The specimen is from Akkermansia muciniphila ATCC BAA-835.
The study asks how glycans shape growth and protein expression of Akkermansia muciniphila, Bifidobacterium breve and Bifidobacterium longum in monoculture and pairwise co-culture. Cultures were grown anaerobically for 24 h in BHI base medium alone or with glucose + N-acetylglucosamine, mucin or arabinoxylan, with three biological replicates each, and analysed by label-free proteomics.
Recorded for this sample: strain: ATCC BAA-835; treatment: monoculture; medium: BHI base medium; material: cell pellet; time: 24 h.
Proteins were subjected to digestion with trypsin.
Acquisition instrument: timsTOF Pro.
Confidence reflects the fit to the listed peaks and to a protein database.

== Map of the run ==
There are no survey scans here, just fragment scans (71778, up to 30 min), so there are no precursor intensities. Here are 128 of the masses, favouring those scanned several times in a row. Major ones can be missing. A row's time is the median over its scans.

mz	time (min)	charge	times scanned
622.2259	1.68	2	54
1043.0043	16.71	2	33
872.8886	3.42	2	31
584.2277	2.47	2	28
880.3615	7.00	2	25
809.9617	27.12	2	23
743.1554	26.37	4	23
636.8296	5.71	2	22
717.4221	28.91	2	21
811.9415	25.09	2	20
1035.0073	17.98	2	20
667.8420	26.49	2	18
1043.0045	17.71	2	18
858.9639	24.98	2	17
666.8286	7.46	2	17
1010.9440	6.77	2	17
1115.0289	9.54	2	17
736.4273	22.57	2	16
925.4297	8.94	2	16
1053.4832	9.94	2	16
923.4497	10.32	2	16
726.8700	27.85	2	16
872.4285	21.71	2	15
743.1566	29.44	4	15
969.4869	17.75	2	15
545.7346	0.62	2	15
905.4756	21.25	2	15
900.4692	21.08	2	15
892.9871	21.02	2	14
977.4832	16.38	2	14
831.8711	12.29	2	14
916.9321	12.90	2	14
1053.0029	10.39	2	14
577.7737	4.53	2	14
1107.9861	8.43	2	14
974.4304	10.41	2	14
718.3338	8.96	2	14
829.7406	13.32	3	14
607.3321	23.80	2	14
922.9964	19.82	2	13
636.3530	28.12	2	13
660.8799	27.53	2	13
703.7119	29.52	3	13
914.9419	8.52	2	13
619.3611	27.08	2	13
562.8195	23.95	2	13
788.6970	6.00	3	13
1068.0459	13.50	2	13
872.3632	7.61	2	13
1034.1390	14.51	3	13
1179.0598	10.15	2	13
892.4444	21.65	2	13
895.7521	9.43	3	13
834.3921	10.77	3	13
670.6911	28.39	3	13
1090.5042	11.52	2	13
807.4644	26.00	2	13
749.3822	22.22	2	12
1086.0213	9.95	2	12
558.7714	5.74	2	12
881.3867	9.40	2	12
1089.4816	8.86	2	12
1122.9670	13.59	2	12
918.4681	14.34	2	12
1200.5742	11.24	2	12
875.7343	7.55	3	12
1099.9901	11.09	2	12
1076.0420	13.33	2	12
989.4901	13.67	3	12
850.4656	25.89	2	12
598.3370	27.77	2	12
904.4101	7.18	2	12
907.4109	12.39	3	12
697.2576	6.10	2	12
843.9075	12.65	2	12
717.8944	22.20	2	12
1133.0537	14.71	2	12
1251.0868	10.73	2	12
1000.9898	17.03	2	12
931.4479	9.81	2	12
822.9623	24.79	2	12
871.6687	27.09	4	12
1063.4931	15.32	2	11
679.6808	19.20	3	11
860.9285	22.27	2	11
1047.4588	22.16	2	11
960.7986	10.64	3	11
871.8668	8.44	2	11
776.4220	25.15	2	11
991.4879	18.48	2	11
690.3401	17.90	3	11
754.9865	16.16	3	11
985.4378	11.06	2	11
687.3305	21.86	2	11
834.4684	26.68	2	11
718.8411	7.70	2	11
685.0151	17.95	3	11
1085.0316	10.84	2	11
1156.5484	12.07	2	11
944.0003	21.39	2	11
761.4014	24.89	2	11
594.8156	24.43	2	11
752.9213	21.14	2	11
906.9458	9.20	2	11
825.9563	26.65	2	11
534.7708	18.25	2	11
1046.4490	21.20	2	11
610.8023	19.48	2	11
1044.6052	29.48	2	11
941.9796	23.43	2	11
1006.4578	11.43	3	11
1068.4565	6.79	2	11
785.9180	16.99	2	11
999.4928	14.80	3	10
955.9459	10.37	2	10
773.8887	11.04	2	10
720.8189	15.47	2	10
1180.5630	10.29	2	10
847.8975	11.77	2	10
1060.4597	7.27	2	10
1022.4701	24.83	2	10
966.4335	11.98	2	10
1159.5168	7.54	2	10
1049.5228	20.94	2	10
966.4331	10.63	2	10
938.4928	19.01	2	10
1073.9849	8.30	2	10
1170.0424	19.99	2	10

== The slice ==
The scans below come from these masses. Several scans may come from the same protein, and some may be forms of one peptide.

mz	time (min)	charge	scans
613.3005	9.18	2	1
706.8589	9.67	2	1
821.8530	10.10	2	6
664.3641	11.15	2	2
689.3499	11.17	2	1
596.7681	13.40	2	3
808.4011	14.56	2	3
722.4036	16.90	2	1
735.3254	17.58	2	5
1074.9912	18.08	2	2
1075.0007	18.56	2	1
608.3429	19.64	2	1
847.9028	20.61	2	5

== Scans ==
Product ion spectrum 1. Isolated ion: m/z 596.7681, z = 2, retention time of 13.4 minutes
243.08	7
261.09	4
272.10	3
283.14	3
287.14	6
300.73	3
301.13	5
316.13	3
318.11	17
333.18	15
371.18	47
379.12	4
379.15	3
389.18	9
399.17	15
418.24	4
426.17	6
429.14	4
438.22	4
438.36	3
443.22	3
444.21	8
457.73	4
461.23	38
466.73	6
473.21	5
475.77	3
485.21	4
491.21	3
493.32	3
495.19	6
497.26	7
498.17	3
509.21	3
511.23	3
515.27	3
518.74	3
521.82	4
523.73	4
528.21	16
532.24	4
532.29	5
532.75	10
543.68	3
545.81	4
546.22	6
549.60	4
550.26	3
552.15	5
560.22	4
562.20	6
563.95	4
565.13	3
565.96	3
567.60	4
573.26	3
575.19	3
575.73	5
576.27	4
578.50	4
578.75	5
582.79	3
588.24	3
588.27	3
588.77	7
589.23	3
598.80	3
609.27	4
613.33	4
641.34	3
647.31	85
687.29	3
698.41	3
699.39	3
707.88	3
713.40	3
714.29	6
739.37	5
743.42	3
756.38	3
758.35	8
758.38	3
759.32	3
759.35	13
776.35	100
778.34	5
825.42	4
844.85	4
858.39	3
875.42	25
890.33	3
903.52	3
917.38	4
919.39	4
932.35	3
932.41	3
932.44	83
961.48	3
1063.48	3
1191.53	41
Peaks accounted for: 333.18 [y3]; 461.23 [y4]; 647.31 [y5]; 776.35 [y6]; 875.42 [y7]; 438.22 [y7++]; 932.44 [y8]; 466.73 [y8++]; 1063.48 [y9]; 532.24 [y9++]; 261.09 [b2]; 318.11 [b3]; 546.22 [b5]; 917.38 [b8]; 443.22 [y4-H2O]; 444.21 [y4-NH3]; 758.35 [y6-H2O]; 759.32 [y6-NH3]; 858.39 [y7-NH3]; 457.73 [y8-H2O++]; 523.73 [y9-NH3++]; 243.08 [b2-H2O]; 399.17 [b4-H2O]; 528.21 [b5-H2O]; 714.29 [b6-H2O]; 316.13 [int EW]
Rank 1: EMGVEWQGEK 99%

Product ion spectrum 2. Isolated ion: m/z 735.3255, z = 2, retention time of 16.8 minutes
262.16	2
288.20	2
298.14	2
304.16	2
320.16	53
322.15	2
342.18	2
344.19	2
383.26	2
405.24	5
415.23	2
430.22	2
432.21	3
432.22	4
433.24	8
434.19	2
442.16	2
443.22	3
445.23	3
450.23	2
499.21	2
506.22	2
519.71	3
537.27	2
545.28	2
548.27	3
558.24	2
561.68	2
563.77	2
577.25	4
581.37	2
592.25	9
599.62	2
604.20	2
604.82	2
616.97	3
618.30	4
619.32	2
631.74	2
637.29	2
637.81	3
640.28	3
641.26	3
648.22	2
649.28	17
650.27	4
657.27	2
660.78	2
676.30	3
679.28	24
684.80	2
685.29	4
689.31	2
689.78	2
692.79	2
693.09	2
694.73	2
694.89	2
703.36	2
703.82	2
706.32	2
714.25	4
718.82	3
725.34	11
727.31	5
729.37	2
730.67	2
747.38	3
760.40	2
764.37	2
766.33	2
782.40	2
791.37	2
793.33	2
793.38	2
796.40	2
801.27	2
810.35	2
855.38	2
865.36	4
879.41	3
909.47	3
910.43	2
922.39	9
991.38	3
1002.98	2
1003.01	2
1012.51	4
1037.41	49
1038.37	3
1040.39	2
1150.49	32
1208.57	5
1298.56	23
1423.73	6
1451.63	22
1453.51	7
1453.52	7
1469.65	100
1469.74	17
Peaks accounted for: 304.16 [y2]; 432.22 [y3]; 592.25 [y4]; 679.28 [y5]; 865.36 [y6]; 922.39 [y7]; 1037.41 [y8]; 1150.49 [y9]; 649.28 [y10++]; 684.80 [y11++]; 320.16 [b3]; 433.24 [b4]; 548.27 [b5]; 791.37 [b7]; 640.28 [y10-H2O++]; 676.30 [y11-NH3++]; 415.23 [b4-H2O]; 1469.65 [parent]
Rank 1: TAFLN[Deamidated]GWSC[Carbamidomethyl]QER 99%

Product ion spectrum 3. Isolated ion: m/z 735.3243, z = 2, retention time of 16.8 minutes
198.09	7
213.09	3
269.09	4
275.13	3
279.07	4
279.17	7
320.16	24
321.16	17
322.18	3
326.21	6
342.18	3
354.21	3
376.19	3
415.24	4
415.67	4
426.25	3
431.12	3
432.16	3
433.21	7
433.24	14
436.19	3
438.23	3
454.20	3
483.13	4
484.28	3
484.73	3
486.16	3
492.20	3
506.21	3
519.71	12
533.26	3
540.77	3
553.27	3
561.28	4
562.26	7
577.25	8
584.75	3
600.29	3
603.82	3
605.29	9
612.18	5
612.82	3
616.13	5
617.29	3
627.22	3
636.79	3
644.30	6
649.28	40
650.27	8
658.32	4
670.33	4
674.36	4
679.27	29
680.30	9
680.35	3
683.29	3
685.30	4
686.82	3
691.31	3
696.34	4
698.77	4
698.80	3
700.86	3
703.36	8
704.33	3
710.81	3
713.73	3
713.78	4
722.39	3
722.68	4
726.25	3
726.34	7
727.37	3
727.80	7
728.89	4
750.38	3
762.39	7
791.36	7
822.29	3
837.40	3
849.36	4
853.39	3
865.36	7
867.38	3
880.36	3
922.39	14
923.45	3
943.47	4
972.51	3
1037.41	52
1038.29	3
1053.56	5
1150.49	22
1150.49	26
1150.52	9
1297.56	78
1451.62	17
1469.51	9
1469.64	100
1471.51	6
The same precursor as scan 2 and at about the same time. Shared peaks include that scan's b4, b7, y5, y6, y7, y8, y9 and y10++.
Peaks accounted for: 679.27 [y5]; 865.36 [y6]; 922.39 [y7]; 1037.41 [y8]; 1150.49 [y9]; 1297.56 [y10]; 649.28 [y10++]; 320.16 [b3]; 433.24 [b4]; 605.29 [b6]; 791.36 [b7]; 415.24 [b4-H2O]; 1469.64 [parent]; 376.19 [int FLN[Deamidated]]
Rank 1: TAFLN[Deamidated]GWSC[Carbamidomethyl]QER 99%

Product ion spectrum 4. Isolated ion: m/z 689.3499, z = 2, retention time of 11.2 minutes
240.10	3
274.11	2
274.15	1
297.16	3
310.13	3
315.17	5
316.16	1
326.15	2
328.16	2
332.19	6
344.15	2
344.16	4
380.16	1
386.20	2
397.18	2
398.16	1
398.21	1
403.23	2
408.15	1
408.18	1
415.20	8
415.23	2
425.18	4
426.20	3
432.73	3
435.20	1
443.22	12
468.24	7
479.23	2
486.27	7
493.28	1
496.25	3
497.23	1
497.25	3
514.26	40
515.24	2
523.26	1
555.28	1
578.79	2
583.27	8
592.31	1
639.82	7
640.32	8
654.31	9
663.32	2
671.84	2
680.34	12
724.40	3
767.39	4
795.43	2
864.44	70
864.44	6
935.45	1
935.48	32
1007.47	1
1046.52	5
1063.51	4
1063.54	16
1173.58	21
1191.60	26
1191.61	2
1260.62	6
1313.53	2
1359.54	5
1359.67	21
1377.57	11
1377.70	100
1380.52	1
Peaks accounted for: 468.24 [y4]; 583.27 [y5]; 654.31 [y6]; 767.39 [y7]; 864.44 [y8]; 432.73 [y8++]; 935.48 [y9]; 1063.54 [y10]; 1191.60 [y11]; 639.82 [y12++]; 315.17 [b3]; 443.22 [b4]; 514.26 [b5]; 724.40 [b7]; 795.43 [b8]; 523.26 [y10-H2O++]; 1173.58 [y11-H2O]; 1260.62 [y12-H2O]; 297.16 [b3-H2O]; 426.20 [b4-NH3]; 496.25 [b5-H2O]; 415.23 [a4]; 486.27 [a5]; 1377.70 [parent]; 344.15 [int SQQ]; 415.20 [int SQQA]; 555.28 [int PLADGT]; 640.32 [y12++ isotope]
Rank 1: VSQQAPLADGTYK 99%

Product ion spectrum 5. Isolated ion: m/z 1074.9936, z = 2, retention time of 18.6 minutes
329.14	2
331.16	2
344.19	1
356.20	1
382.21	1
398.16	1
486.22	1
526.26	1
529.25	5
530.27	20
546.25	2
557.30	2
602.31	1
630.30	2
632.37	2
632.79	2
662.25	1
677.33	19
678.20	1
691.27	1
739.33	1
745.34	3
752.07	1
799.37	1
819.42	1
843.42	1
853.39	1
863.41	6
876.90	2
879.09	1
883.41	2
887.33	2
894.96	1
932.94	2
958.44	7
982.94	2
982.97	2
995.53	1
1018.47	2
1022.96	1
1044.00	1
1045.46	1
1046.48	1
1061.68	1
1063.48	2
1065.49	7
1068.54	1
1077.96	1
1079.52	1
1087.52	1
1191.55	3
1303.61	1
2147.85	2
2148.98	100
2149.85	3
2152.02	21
Peaks accounted for: 530.27 [y5]; 677.33 [y6]; 863.41 [y7]; 1063.48 [y9]; 1191.55 [y10]; 1046.48 [y19++]; 529.25 [b6]; 630.30 [b7]; 745.34 [b8]; 958.44 [b10]; 1045.46 [y9-H2O]; 382.21 [b5-H2O]; 2148.98 [parent]; 329.14 [int DNV]
Rank 1: GGATLETDNVQAEWFPNGSR 90%

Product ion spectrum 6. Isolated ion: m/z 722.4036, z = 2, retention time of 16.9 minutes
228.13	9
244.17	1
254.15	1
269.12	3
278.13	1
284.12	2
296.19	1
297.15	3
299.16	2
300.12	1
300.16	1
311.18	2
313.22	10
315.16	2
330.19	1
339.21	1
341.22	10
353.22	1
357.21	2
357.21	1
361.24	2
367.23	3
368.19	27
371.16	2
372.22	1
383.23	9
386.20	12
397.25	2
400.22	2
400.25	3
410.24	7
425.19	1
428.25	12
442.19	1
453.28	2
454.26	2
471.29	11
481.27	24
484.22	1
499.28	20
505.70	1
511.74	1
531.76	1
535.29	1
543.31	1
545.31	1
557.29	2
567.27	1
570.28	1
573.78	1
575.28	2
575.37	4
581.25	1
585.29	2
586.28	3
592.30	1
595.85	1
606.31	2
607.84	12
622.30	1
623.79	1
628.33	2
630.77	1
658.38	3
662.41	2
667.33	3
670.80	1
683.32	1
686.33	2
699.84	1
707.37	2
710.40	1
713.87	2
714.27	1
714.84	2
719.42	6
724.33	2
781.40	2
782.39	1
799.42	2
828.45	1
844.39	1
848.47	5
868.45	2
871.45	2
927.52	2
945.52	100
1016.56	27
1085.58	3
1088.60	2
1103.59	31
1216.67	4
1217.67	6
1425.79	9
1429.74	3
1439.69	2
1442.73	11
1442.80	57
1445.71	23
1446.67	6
Peaks accounted for: 361.24 [y3]; 575.37 [y5]; 662.41 [y6]; 719.42 [y7]; 848.47 [y8]; 945.52 [y9]; 1016.56 [y10]; 1103.59 [y11]; 1216.67 [y12]; 658.38 [y13++]; 228.13 [b3]; 341.22 [b4]; 428.25 [b5]; 499.28 [b6]; 782.39 [b9]; 927.52 [y9-H2O]; 1085.58 [y11-H2O]; 410.24 [b5-H2O]; 481.27 [b6-H2O]; 707.37 [b8-H2O]; 313.22 [a4]; 400.25 [a5]; 471.29 [a6]; 284.12 [int PEG]; 357.21 [int GVIS]; 585.29 [int PEGSTL]; 1217.67 [y12 isotope]
Rank 1: AGVISAPEGSTLTLK 99%

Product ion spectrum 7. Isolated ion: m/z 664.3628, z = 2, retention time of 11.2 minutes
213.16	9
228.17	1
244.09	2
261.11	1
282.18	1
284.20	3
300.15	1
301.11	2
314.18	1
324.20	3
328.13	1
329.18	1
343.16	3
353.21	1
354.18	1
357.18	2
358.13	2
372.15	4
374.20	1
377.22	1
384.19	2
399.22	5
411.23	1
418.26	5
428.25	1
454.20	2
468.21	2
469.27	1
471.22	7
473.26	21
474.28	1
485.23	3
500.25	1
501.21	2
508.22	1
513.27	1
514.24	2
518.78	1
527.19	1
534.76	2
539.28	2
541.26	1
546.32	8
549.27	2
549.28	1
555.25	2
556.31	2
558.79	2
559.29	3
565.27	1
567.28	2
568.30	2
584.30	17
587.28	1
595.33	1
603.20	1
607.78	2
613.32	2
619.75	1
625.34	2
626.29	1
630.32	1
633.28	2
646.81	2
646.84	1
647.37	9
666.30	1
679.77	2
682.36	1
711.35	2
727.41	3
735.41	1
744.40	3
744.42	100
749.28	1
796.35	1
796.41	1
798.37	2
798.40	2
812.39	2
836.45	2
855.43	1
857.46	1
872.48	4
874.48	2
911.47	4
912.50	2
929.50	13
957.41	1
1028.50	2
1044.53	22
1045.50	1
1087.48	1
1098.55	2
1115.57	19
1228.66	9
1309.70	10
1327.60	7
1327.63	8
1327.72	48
Peaks accounted for: 418.26 [y4]; 546.32 [y5]; 647.37 [y6]; 744.42 [y7]; 872.48 [y8]; 929.50 [y9]; 1044.53 [y10]; 1115.57 [y11]; 1228.66 [y12]; 213.16 [b2]; 284.20 [b3]; 399.22 [b4]; 584.30 [b6]; 1098.55 [y11-NH3]; 549.28 [y11-H2O++]; 567.28 [b6-NH3]; 556.31 [a6]; 1327.72 [parent]; 244.09 [int ADG]; 300.15 [int LAD]; 301.11 [int DGQ]; 372.15 [int ADGQ]; 485.23 [int PTQTG]
Rank 1: VLADGQPTQTGLK 99%

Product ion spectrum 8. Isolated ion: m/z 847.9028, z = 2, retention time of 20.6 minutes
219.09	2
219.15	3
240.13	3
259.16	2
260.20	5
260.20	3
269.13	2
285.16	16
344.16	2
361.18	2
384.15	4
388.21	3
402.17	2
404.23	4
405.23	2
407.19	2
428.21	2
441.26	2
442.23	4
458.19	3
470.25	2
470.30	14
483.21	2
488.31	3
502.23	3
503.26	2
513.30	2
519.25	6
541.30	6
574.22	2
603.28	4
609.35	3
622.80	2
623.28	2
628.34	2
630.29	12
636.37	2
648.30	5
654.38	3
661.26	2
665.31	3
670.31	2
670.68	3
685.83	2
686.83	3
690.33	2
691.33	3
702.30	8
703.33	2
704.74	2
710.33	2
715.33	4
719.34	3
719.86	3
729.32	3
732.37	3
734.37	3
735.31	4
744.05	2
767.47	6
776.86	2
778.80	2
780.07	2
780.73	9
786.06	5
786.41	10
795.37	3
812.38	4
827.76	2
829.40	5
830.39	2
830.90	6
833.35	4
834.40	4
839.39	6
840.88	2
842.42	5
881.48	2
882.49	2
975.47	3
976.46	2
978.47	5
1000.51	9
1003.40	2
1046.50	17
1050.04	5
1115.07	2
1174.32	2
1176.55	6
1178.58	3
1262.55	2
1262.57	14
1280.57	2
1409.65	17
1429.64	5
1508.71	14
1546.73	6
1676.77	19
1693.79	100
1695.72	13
Peaks accounted for: 519.25 [y4]; 648.30 [y5]; 719.34 [y6]; 1176.55 [b11]; 502.23 [y4-NH3]; 630.29 [y5-H2O]; 702.30 [y6-NH3]; 829.40 [y7-H2O]; 830.39 [b8-H2O]; 623.28 [b12-H2O++]; 839.39 [parent-NH3++]
Rank 1: GM[Oxidation]EGSELKKAESQER 35%; alternatively none of these 65%
Probably co-isolated: LAQEVLLDISNEEKEHAGEFLR (3+, m/z 847.44): 442.23 [b4]; 541.30 [b5]; 654.38 [b6]; 767.47 [b7]; 882.49 [b8]

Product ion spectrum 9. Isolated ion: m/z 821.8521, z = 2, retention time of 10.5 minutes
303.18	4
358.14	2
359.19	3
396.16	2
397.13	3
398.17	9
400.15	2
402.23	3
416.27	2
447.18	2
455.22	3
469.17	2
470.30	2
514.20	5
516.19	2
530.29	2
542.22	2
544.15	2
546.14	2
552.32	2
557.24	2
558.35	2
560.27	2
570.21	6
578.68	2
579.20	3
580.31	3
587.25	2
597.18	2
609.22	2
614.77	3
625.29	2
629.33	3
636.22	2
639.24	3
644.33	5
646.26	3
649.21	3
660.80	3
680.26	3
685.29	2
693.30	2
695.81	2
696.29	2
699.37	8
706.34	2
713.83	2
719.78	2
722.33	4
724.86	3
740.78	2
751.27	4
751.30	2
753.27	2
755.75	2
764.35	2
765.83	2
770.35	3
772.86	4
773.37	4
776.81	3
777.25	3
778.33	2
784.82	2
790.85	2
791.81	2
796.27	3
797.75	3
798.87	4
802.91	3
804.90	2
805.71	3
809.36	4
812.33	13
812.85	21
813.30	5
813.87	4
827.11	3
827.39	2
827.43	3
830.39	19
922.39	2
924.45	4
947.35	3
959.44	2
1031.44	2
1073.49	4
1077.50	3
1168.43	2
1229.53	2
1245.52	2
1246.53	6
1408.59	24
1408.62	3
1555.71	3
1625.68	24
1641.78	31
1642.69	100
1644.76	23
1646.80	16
Peaks accounted for: 402.23 [y4]; 530.29 [y6]; 644.33 [y7]; 773.37 [y8]; 830.39 [y9]; 959.44 [y10]; 1073.49 [y11]; 1245.52 [y13]; 1408.59 [y14]; 778.33 [y15++]; 398.17 [b3]; 570.21 [b5]; 813.30 [b7]; 557.24 [y12-NH3++]; 695.81 [y14-H2O++]; 696.29 [y14-NH3++]; 796.27 [b7-NH3]; 542.22 [a5]; 812.85 [parent-H2O++]; 1642.69 [parent]; 358.14 [int GNEG]
Rank 1: SFYDGNEGENGASAPK 99%

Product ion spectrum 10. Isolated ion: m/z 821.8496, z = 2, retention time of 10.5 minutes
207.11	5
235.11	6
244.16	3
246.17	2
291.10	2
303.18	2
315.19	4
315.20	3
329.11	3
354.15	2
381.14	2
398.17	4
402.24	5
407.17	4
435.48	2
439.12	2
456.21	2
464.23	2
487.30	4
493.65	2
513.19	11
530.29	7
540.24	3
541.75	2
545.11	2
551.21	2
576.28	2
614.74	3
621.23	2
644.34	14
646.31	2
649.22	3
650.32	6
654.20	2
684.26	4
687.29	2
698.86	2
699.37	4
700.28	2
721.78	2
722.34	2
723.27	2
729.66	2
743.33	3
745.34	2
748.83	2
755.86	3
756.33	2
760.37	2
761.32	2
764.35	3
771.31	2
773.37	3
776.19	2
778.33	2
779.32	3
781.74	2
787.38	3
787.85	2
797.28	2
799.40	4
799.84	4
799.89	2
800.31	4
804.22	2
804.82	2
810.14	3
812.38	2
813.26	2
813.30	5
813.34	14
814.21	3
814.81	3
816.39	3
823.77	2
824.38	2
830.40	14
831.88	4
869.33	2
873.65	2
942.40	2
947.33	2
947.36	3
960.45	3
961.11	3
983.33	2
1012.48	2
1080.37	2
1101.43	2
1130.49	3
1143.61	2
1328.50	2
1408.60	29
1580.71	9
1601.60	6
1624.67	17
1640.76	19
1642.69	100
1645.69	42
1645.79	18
The same precursor as scan 9 and at about the same time. Recurring here: scan 9's b7, y4, y6, y7, y8, y9, y14 and y15++.
Peaks accounted for: 244.16 [y2]; 315.20 [y3]; 402.24 [y4]; 530.29 [y6]; 644.34 [y7]; 773.37 [y8]; 830.40 [y9]; 1130.49 [y12]; 1408.60 [y14]; 778.33 [y15++]; 235.11 [b2]; 398.17 [b3]; 513.19 [b4]; 684.26 [b6]; 813.30 [b7]; 1328.50 [b13]; 812.38 [y9-H2O]; 942.40 [y10-NH3]; 813.34 [parent-NH3++]; 1642.69 [parent]
Rank 1: SFYDGNEGENGASAPK 99%

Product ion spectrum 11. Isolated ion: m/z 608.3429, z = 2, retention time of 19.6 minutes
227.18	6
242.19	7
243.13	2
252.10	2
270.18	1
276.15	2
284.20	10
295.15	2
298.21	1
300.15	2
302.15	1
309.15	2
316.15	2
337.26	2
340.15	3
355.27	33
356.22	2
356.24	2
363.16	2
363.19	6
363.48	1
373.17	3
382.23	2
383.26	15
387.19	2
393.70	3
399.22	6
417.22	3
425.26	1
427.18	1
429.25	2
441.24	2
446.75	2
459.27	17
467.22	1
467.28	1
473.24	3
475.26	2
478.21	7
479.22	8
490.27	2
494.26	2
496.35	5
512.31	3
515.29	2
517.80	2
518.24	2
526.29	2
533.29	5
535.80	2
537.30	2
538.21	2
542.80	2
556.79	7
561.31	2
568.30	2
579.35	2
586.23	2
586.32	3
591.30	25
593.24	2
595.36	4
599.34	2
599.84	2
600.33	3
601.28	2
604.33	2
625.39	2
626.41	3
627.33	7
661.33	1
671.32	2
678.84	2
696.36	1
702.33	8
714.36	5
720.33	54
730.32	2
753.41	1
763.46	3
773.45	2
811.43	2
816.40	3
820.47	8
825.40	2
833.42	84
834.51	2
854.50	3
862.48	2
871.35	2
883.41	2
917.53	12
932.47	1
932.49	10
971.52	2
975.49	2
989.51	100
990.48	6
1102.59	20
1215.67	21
Peaks accounted for: 276.15 [y2]; 363.19 [y3]; 478.21 [y4]; 591.30 [y5]; 720.33 [y6]; 833.42 [y7]; 417.22 [y7++]; 932.49 [y8]; 989.51 [y9]; 1102.59 [y10]; 227.18 [b2]; 284.20 [b3]; 383.26 [b4]; 496.35 [b5]; 625.39 [b6]; 702.33 [y6-H2O]; 816.40 [y7-NH3]; 971.52 [y9-H2O]; 542.80 [y10-H2O++]; 599.34 [parent-H2O++]; 599.84 [parent-NH3++]; 1215.67 [parent]; 243.13 [int IE]; 270.18 [int LGV]; 399.22 [int GVIE]
Rank 1: LLGVIELDSEK 99%

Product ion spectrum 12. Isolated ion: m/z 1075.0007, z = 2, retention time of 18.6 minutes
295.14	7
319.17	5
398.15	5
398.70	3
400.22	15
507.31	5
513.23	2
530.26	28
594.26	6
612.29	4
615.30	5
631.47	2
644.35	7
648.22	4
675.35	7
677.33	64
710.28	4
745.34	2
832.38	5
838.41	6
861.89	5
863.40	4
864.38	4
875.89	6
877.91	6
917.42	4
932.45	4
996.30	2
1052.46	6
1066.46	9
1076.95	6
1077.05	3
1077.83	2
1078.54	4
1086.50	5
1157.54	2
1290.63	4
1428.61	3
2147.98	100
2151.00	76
Same precursor as scan 5 and at about the same time. Shared peaks include scan 5's b8, y5, y6 and y7.
Peaks accounted for: 319.17 [y3]; 530.26 [y5]; 677.33 [y6]; 863.40 [y7]; 1290.63 [y11]; 400.22 [b5]; 745.34 [b8]; 1086.50 [b11]; 1157.54 [b12]; 513.23 [y5-NH3]; 612.29 [b7-H2O]
Rank 1: GGATLETDNVQAEWFPNGSR 90%

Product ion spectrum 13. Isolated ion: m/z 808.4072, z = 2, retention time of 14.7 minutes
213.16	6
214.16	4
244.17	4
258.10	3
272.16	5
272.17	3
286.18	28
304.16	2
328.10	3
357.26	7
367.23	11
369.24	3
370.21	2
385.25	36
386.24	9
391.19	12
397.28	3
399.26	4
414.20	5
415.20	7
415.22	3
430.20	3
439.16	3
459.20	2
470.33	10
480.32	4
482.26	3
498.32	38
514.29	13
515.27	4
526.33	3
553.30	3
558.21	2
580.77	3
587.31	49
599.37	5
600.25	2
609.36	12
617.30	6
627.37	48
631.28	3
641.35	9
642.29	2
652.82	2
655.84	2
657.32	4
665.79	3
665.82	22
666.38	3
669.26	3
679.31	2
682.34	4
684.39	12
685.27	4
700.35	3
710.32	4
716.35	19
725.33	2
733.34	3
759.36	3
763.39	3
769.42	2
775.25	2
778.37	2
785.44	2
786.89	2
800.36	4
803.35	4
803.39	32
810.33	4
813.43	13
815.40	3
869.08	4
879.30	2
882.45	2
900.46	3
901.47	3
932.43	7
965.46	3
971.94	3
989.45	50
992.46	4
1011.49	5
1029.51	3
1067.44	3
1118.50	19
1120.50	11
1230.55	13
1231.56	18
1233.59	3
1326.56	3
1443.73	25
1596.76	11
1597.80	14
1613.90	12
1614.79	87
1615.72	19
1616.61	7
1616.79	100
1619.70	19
Peaks accounted for: 304.16 [y2]; 391.19 [y3]; 587.31 [y5]; 716.35 [y6]; 803.39 [y7]; 932.43 [y8]; 989.45 [y9]; 1118.50 [y10]; 1231.56 [y11]; 665.82 [y12++]; 1443.73 [y13]; 286.18 [b3]; 385.25 [b4]; 498.32 [b5]; 627.37 [b6]; 684.39 [b7]; 813.43 [b8]; 900.46 [b9]; 1029.51 [b10]; 657.32 [y12-NH3++]; 367.23 [b4-H2O]; 480.32 [b5-H2O]; 609.36 [b6-H2O]; 666.38 [b7-H2O]; 882.45 [b9-H2O]; 1011.49 [b10-H2O]; 470.33 [a5]; 785.44 [a8]; 213.16 [int IV]
Rank 1: TAIVLEGESEPVSER 99%

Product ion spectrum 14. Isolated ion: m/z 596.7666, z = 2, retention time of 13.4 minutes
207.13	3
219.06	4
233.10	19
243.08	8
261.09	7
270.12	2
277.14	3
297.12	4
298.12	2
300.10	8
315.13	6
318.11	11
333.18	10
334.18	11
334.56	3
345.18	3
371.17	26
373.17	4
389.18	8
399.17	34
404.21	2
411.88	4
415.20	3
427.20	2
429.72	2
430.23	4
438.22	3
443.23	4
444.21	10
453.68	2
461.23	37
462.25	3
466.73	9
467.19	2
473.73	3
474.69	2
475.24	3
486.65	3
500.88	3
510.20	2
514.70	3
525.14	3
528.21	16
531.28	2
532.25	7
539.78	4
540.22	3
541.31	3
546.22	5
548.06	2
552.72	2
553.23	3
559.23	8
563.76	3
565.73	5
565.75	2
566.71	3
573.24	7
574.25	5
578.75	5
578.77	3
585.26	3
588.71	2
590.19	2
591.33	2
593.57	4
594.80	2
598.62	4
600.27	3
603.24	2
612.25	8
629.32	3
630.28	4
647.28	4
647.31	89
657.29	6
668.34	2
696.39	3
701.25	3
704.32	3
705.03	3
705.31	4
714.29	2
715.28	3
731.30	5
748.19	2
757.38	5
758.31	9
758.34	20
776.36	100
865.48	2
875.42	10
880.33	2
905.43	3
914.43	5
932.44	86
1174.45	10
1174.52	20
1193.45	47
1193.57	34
Same precursor as scan 1 and at about the same time. Shared peaks include that scan's y4, y5, y6, y7, y7++, y8, y8++ and y9++.
Peaks accounted for: 333.18 [y3]; 461.23 [y4]; 647.31 [y5]; 776.36 [y6]; 875.42 [y7]; 438.22 [y7++]; 932.44 [y8]; 466.73 [y8++]; 532.25 [y9++]; 261.09 [b2]; 318.11 [b3]; 546.22 [b5]; 443.23 [y4-H2O]; 444.21 [y4-NH3]; 630.28 [y5-NH3]; 758.34 [y6-H2O]; 914.43 [y8-H2O]; 243.08 [b2-H2O]; 300.10 [b3-H2O]; 399.17 [b4-H2O]; 528.21 [b5-H2O]; 714.29 [b6-H2O]; 233.10 [a2]; 297.12 [int QGE-H2O]; 315.13 [int QGE]; 415.20 [int VEW]
Rank 1: EMGVEWQGEK 99%

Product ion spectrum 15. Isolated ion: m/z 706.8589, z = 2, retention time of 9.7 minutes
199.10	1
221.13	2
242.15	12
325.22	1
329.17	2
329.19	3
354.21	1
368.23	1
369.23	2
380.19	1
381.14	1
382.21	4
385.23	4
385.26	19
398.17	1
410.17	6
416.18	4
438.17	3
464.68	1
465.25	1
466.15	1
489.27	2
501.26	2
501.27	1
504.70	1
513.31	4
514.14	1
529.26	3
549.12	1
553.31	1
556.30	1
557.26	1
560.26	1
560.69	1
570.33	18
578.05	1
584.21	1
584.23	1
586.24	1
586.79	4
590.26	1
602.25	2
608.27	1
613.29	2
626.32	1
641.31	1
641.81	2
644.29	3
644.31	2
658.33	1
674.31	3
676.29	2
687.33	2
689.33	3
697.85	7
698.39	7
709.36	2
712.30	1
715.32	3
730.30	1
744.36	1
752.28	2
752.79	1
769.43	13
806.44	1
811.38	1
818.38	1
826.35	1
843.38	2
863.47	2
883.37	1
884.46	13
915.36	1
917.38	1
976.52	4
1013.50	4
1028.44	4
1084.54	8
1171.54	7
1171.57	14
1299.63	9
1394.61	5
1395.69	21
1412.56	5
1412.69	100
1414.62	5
Peaks accounted for: 385.26 [y3]; 513.31 [y4]; 570.33 [y5]; 698.39 [y6]; 769.43 [y7]; 884.46 [y8]; 1013.50 [y9]; 1084.54 [y10]; 1171.57 [y11]; 1299.63 [y12]; 242.15 [b2]; 529.26 [b5]; 644.29 [b6]; 715.32 [b7]; 843.38 [b8]; 368.23 [y3-NH3]; 553.31 [y5-NH3]; 641.31 [y12-H2O++]; 641.81 [y12-NH3++]; 382.21 [b4-H2O]; 883.37 [b9-NH3]; 501.27 [a5]; 687.33 [a7]; 697.85 [parent-H2O++]; 416.18 [int QSAE]
Rank 1: LQSAEDAQGQPLR 99%

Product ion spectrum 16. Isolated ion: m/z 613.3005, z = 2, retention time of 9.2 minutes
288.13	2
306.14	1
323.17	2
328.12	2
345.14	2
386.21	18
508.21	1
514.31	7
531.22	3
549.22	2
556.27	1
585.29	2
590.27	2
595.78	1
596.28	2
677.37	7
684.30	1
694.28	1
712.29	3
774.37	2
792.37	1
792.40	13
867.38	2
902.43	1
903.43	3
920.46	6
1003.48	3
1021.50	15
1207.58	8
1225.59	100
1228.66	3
Peaks accounted for: 386.21 [y4]; 514.31 [y5]; 677.37 [y6]; 792.40 [y7]; 920.46 [y8]; 1021.50 [y9]; 306.14 [b3]; 549.22 [b5]; 712.29 [b6]; 903.43 [y8-NH3]; 288.13 [b3-H2O]; 531.22 [b5-H2O]; 694.28 [b6-H2O]; 684.30 [a6]; 1225.59 [parent]; 345.14 [int TQD]
Rank 1: GFTQDYKPGGR 99%

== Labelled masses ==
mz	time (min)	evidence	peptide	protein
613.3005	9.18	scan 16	GFTQDYKPGGR	Uncharacterized protein (B2UNT0)
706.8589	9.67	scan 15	LQSAEDAQGQPLR	Uncharacterized protein (B2UNT0)
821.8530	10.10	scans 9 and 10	SFYDGNEGENGASAPK	Uncharacterized protein (B2UNT0)
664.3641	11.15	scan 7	VLADGQPTQTGLK	Uncharacterized protein (B2UNT0)
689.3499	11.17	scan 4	VSQQAPLADGTYK	Uncharacterized protein (B2UNT0)
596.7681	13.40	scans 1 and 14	EMGVEWQGEK	Uncharacterized protein (B2UNT0)
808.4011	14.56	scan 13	TAIVLEGESEPVSER	Lipoprotein (B2UNU9)
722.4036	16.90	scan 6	AGVISAPEGSTLTLK	Uncharacterized protein (B2UNT0)
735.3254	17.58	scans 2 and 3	TAFLN[Deamidated]GWSC[Carbamidomethyl]QER	Lipoprotein (B2UNU9)
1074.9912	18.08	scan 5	GGATLETDNVQAEWFPNGSR	Lipoprotein (B2UNU9)
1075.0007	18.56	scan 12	GGATLETDNVQAEWFPNGSR	Lipoprotein (B2UNU9)
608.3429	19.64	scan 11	LLGVIELDSEK	Uncharacterized protein (B2UNT0)
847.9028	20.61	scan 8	GM[Oxidation]EGSELKKAESQER (only a guess)	a variant or close relative of Uncharacterized protein (B2UNT0), if the peptide is right

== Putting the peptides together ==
- Scans 1, 4, 6, 7, 9, 10, 11, 14, 15 and 16: 8 peptides of Uncharacterized protein (Amuc_1985, B2UNT0). These scans cover residues 80-90, 213-225, 282-296, 303-315, 396-421, 437-449 and 470-480 of its 848 residues. Scan 8 may belong here too.
- Scans 2, 3, 5, 12 and 13: 3 peptides of Lipoprotein (Amuc_0481, B2UNU9). These scans cover residues 21-55 and 124-135 of its 155 residues.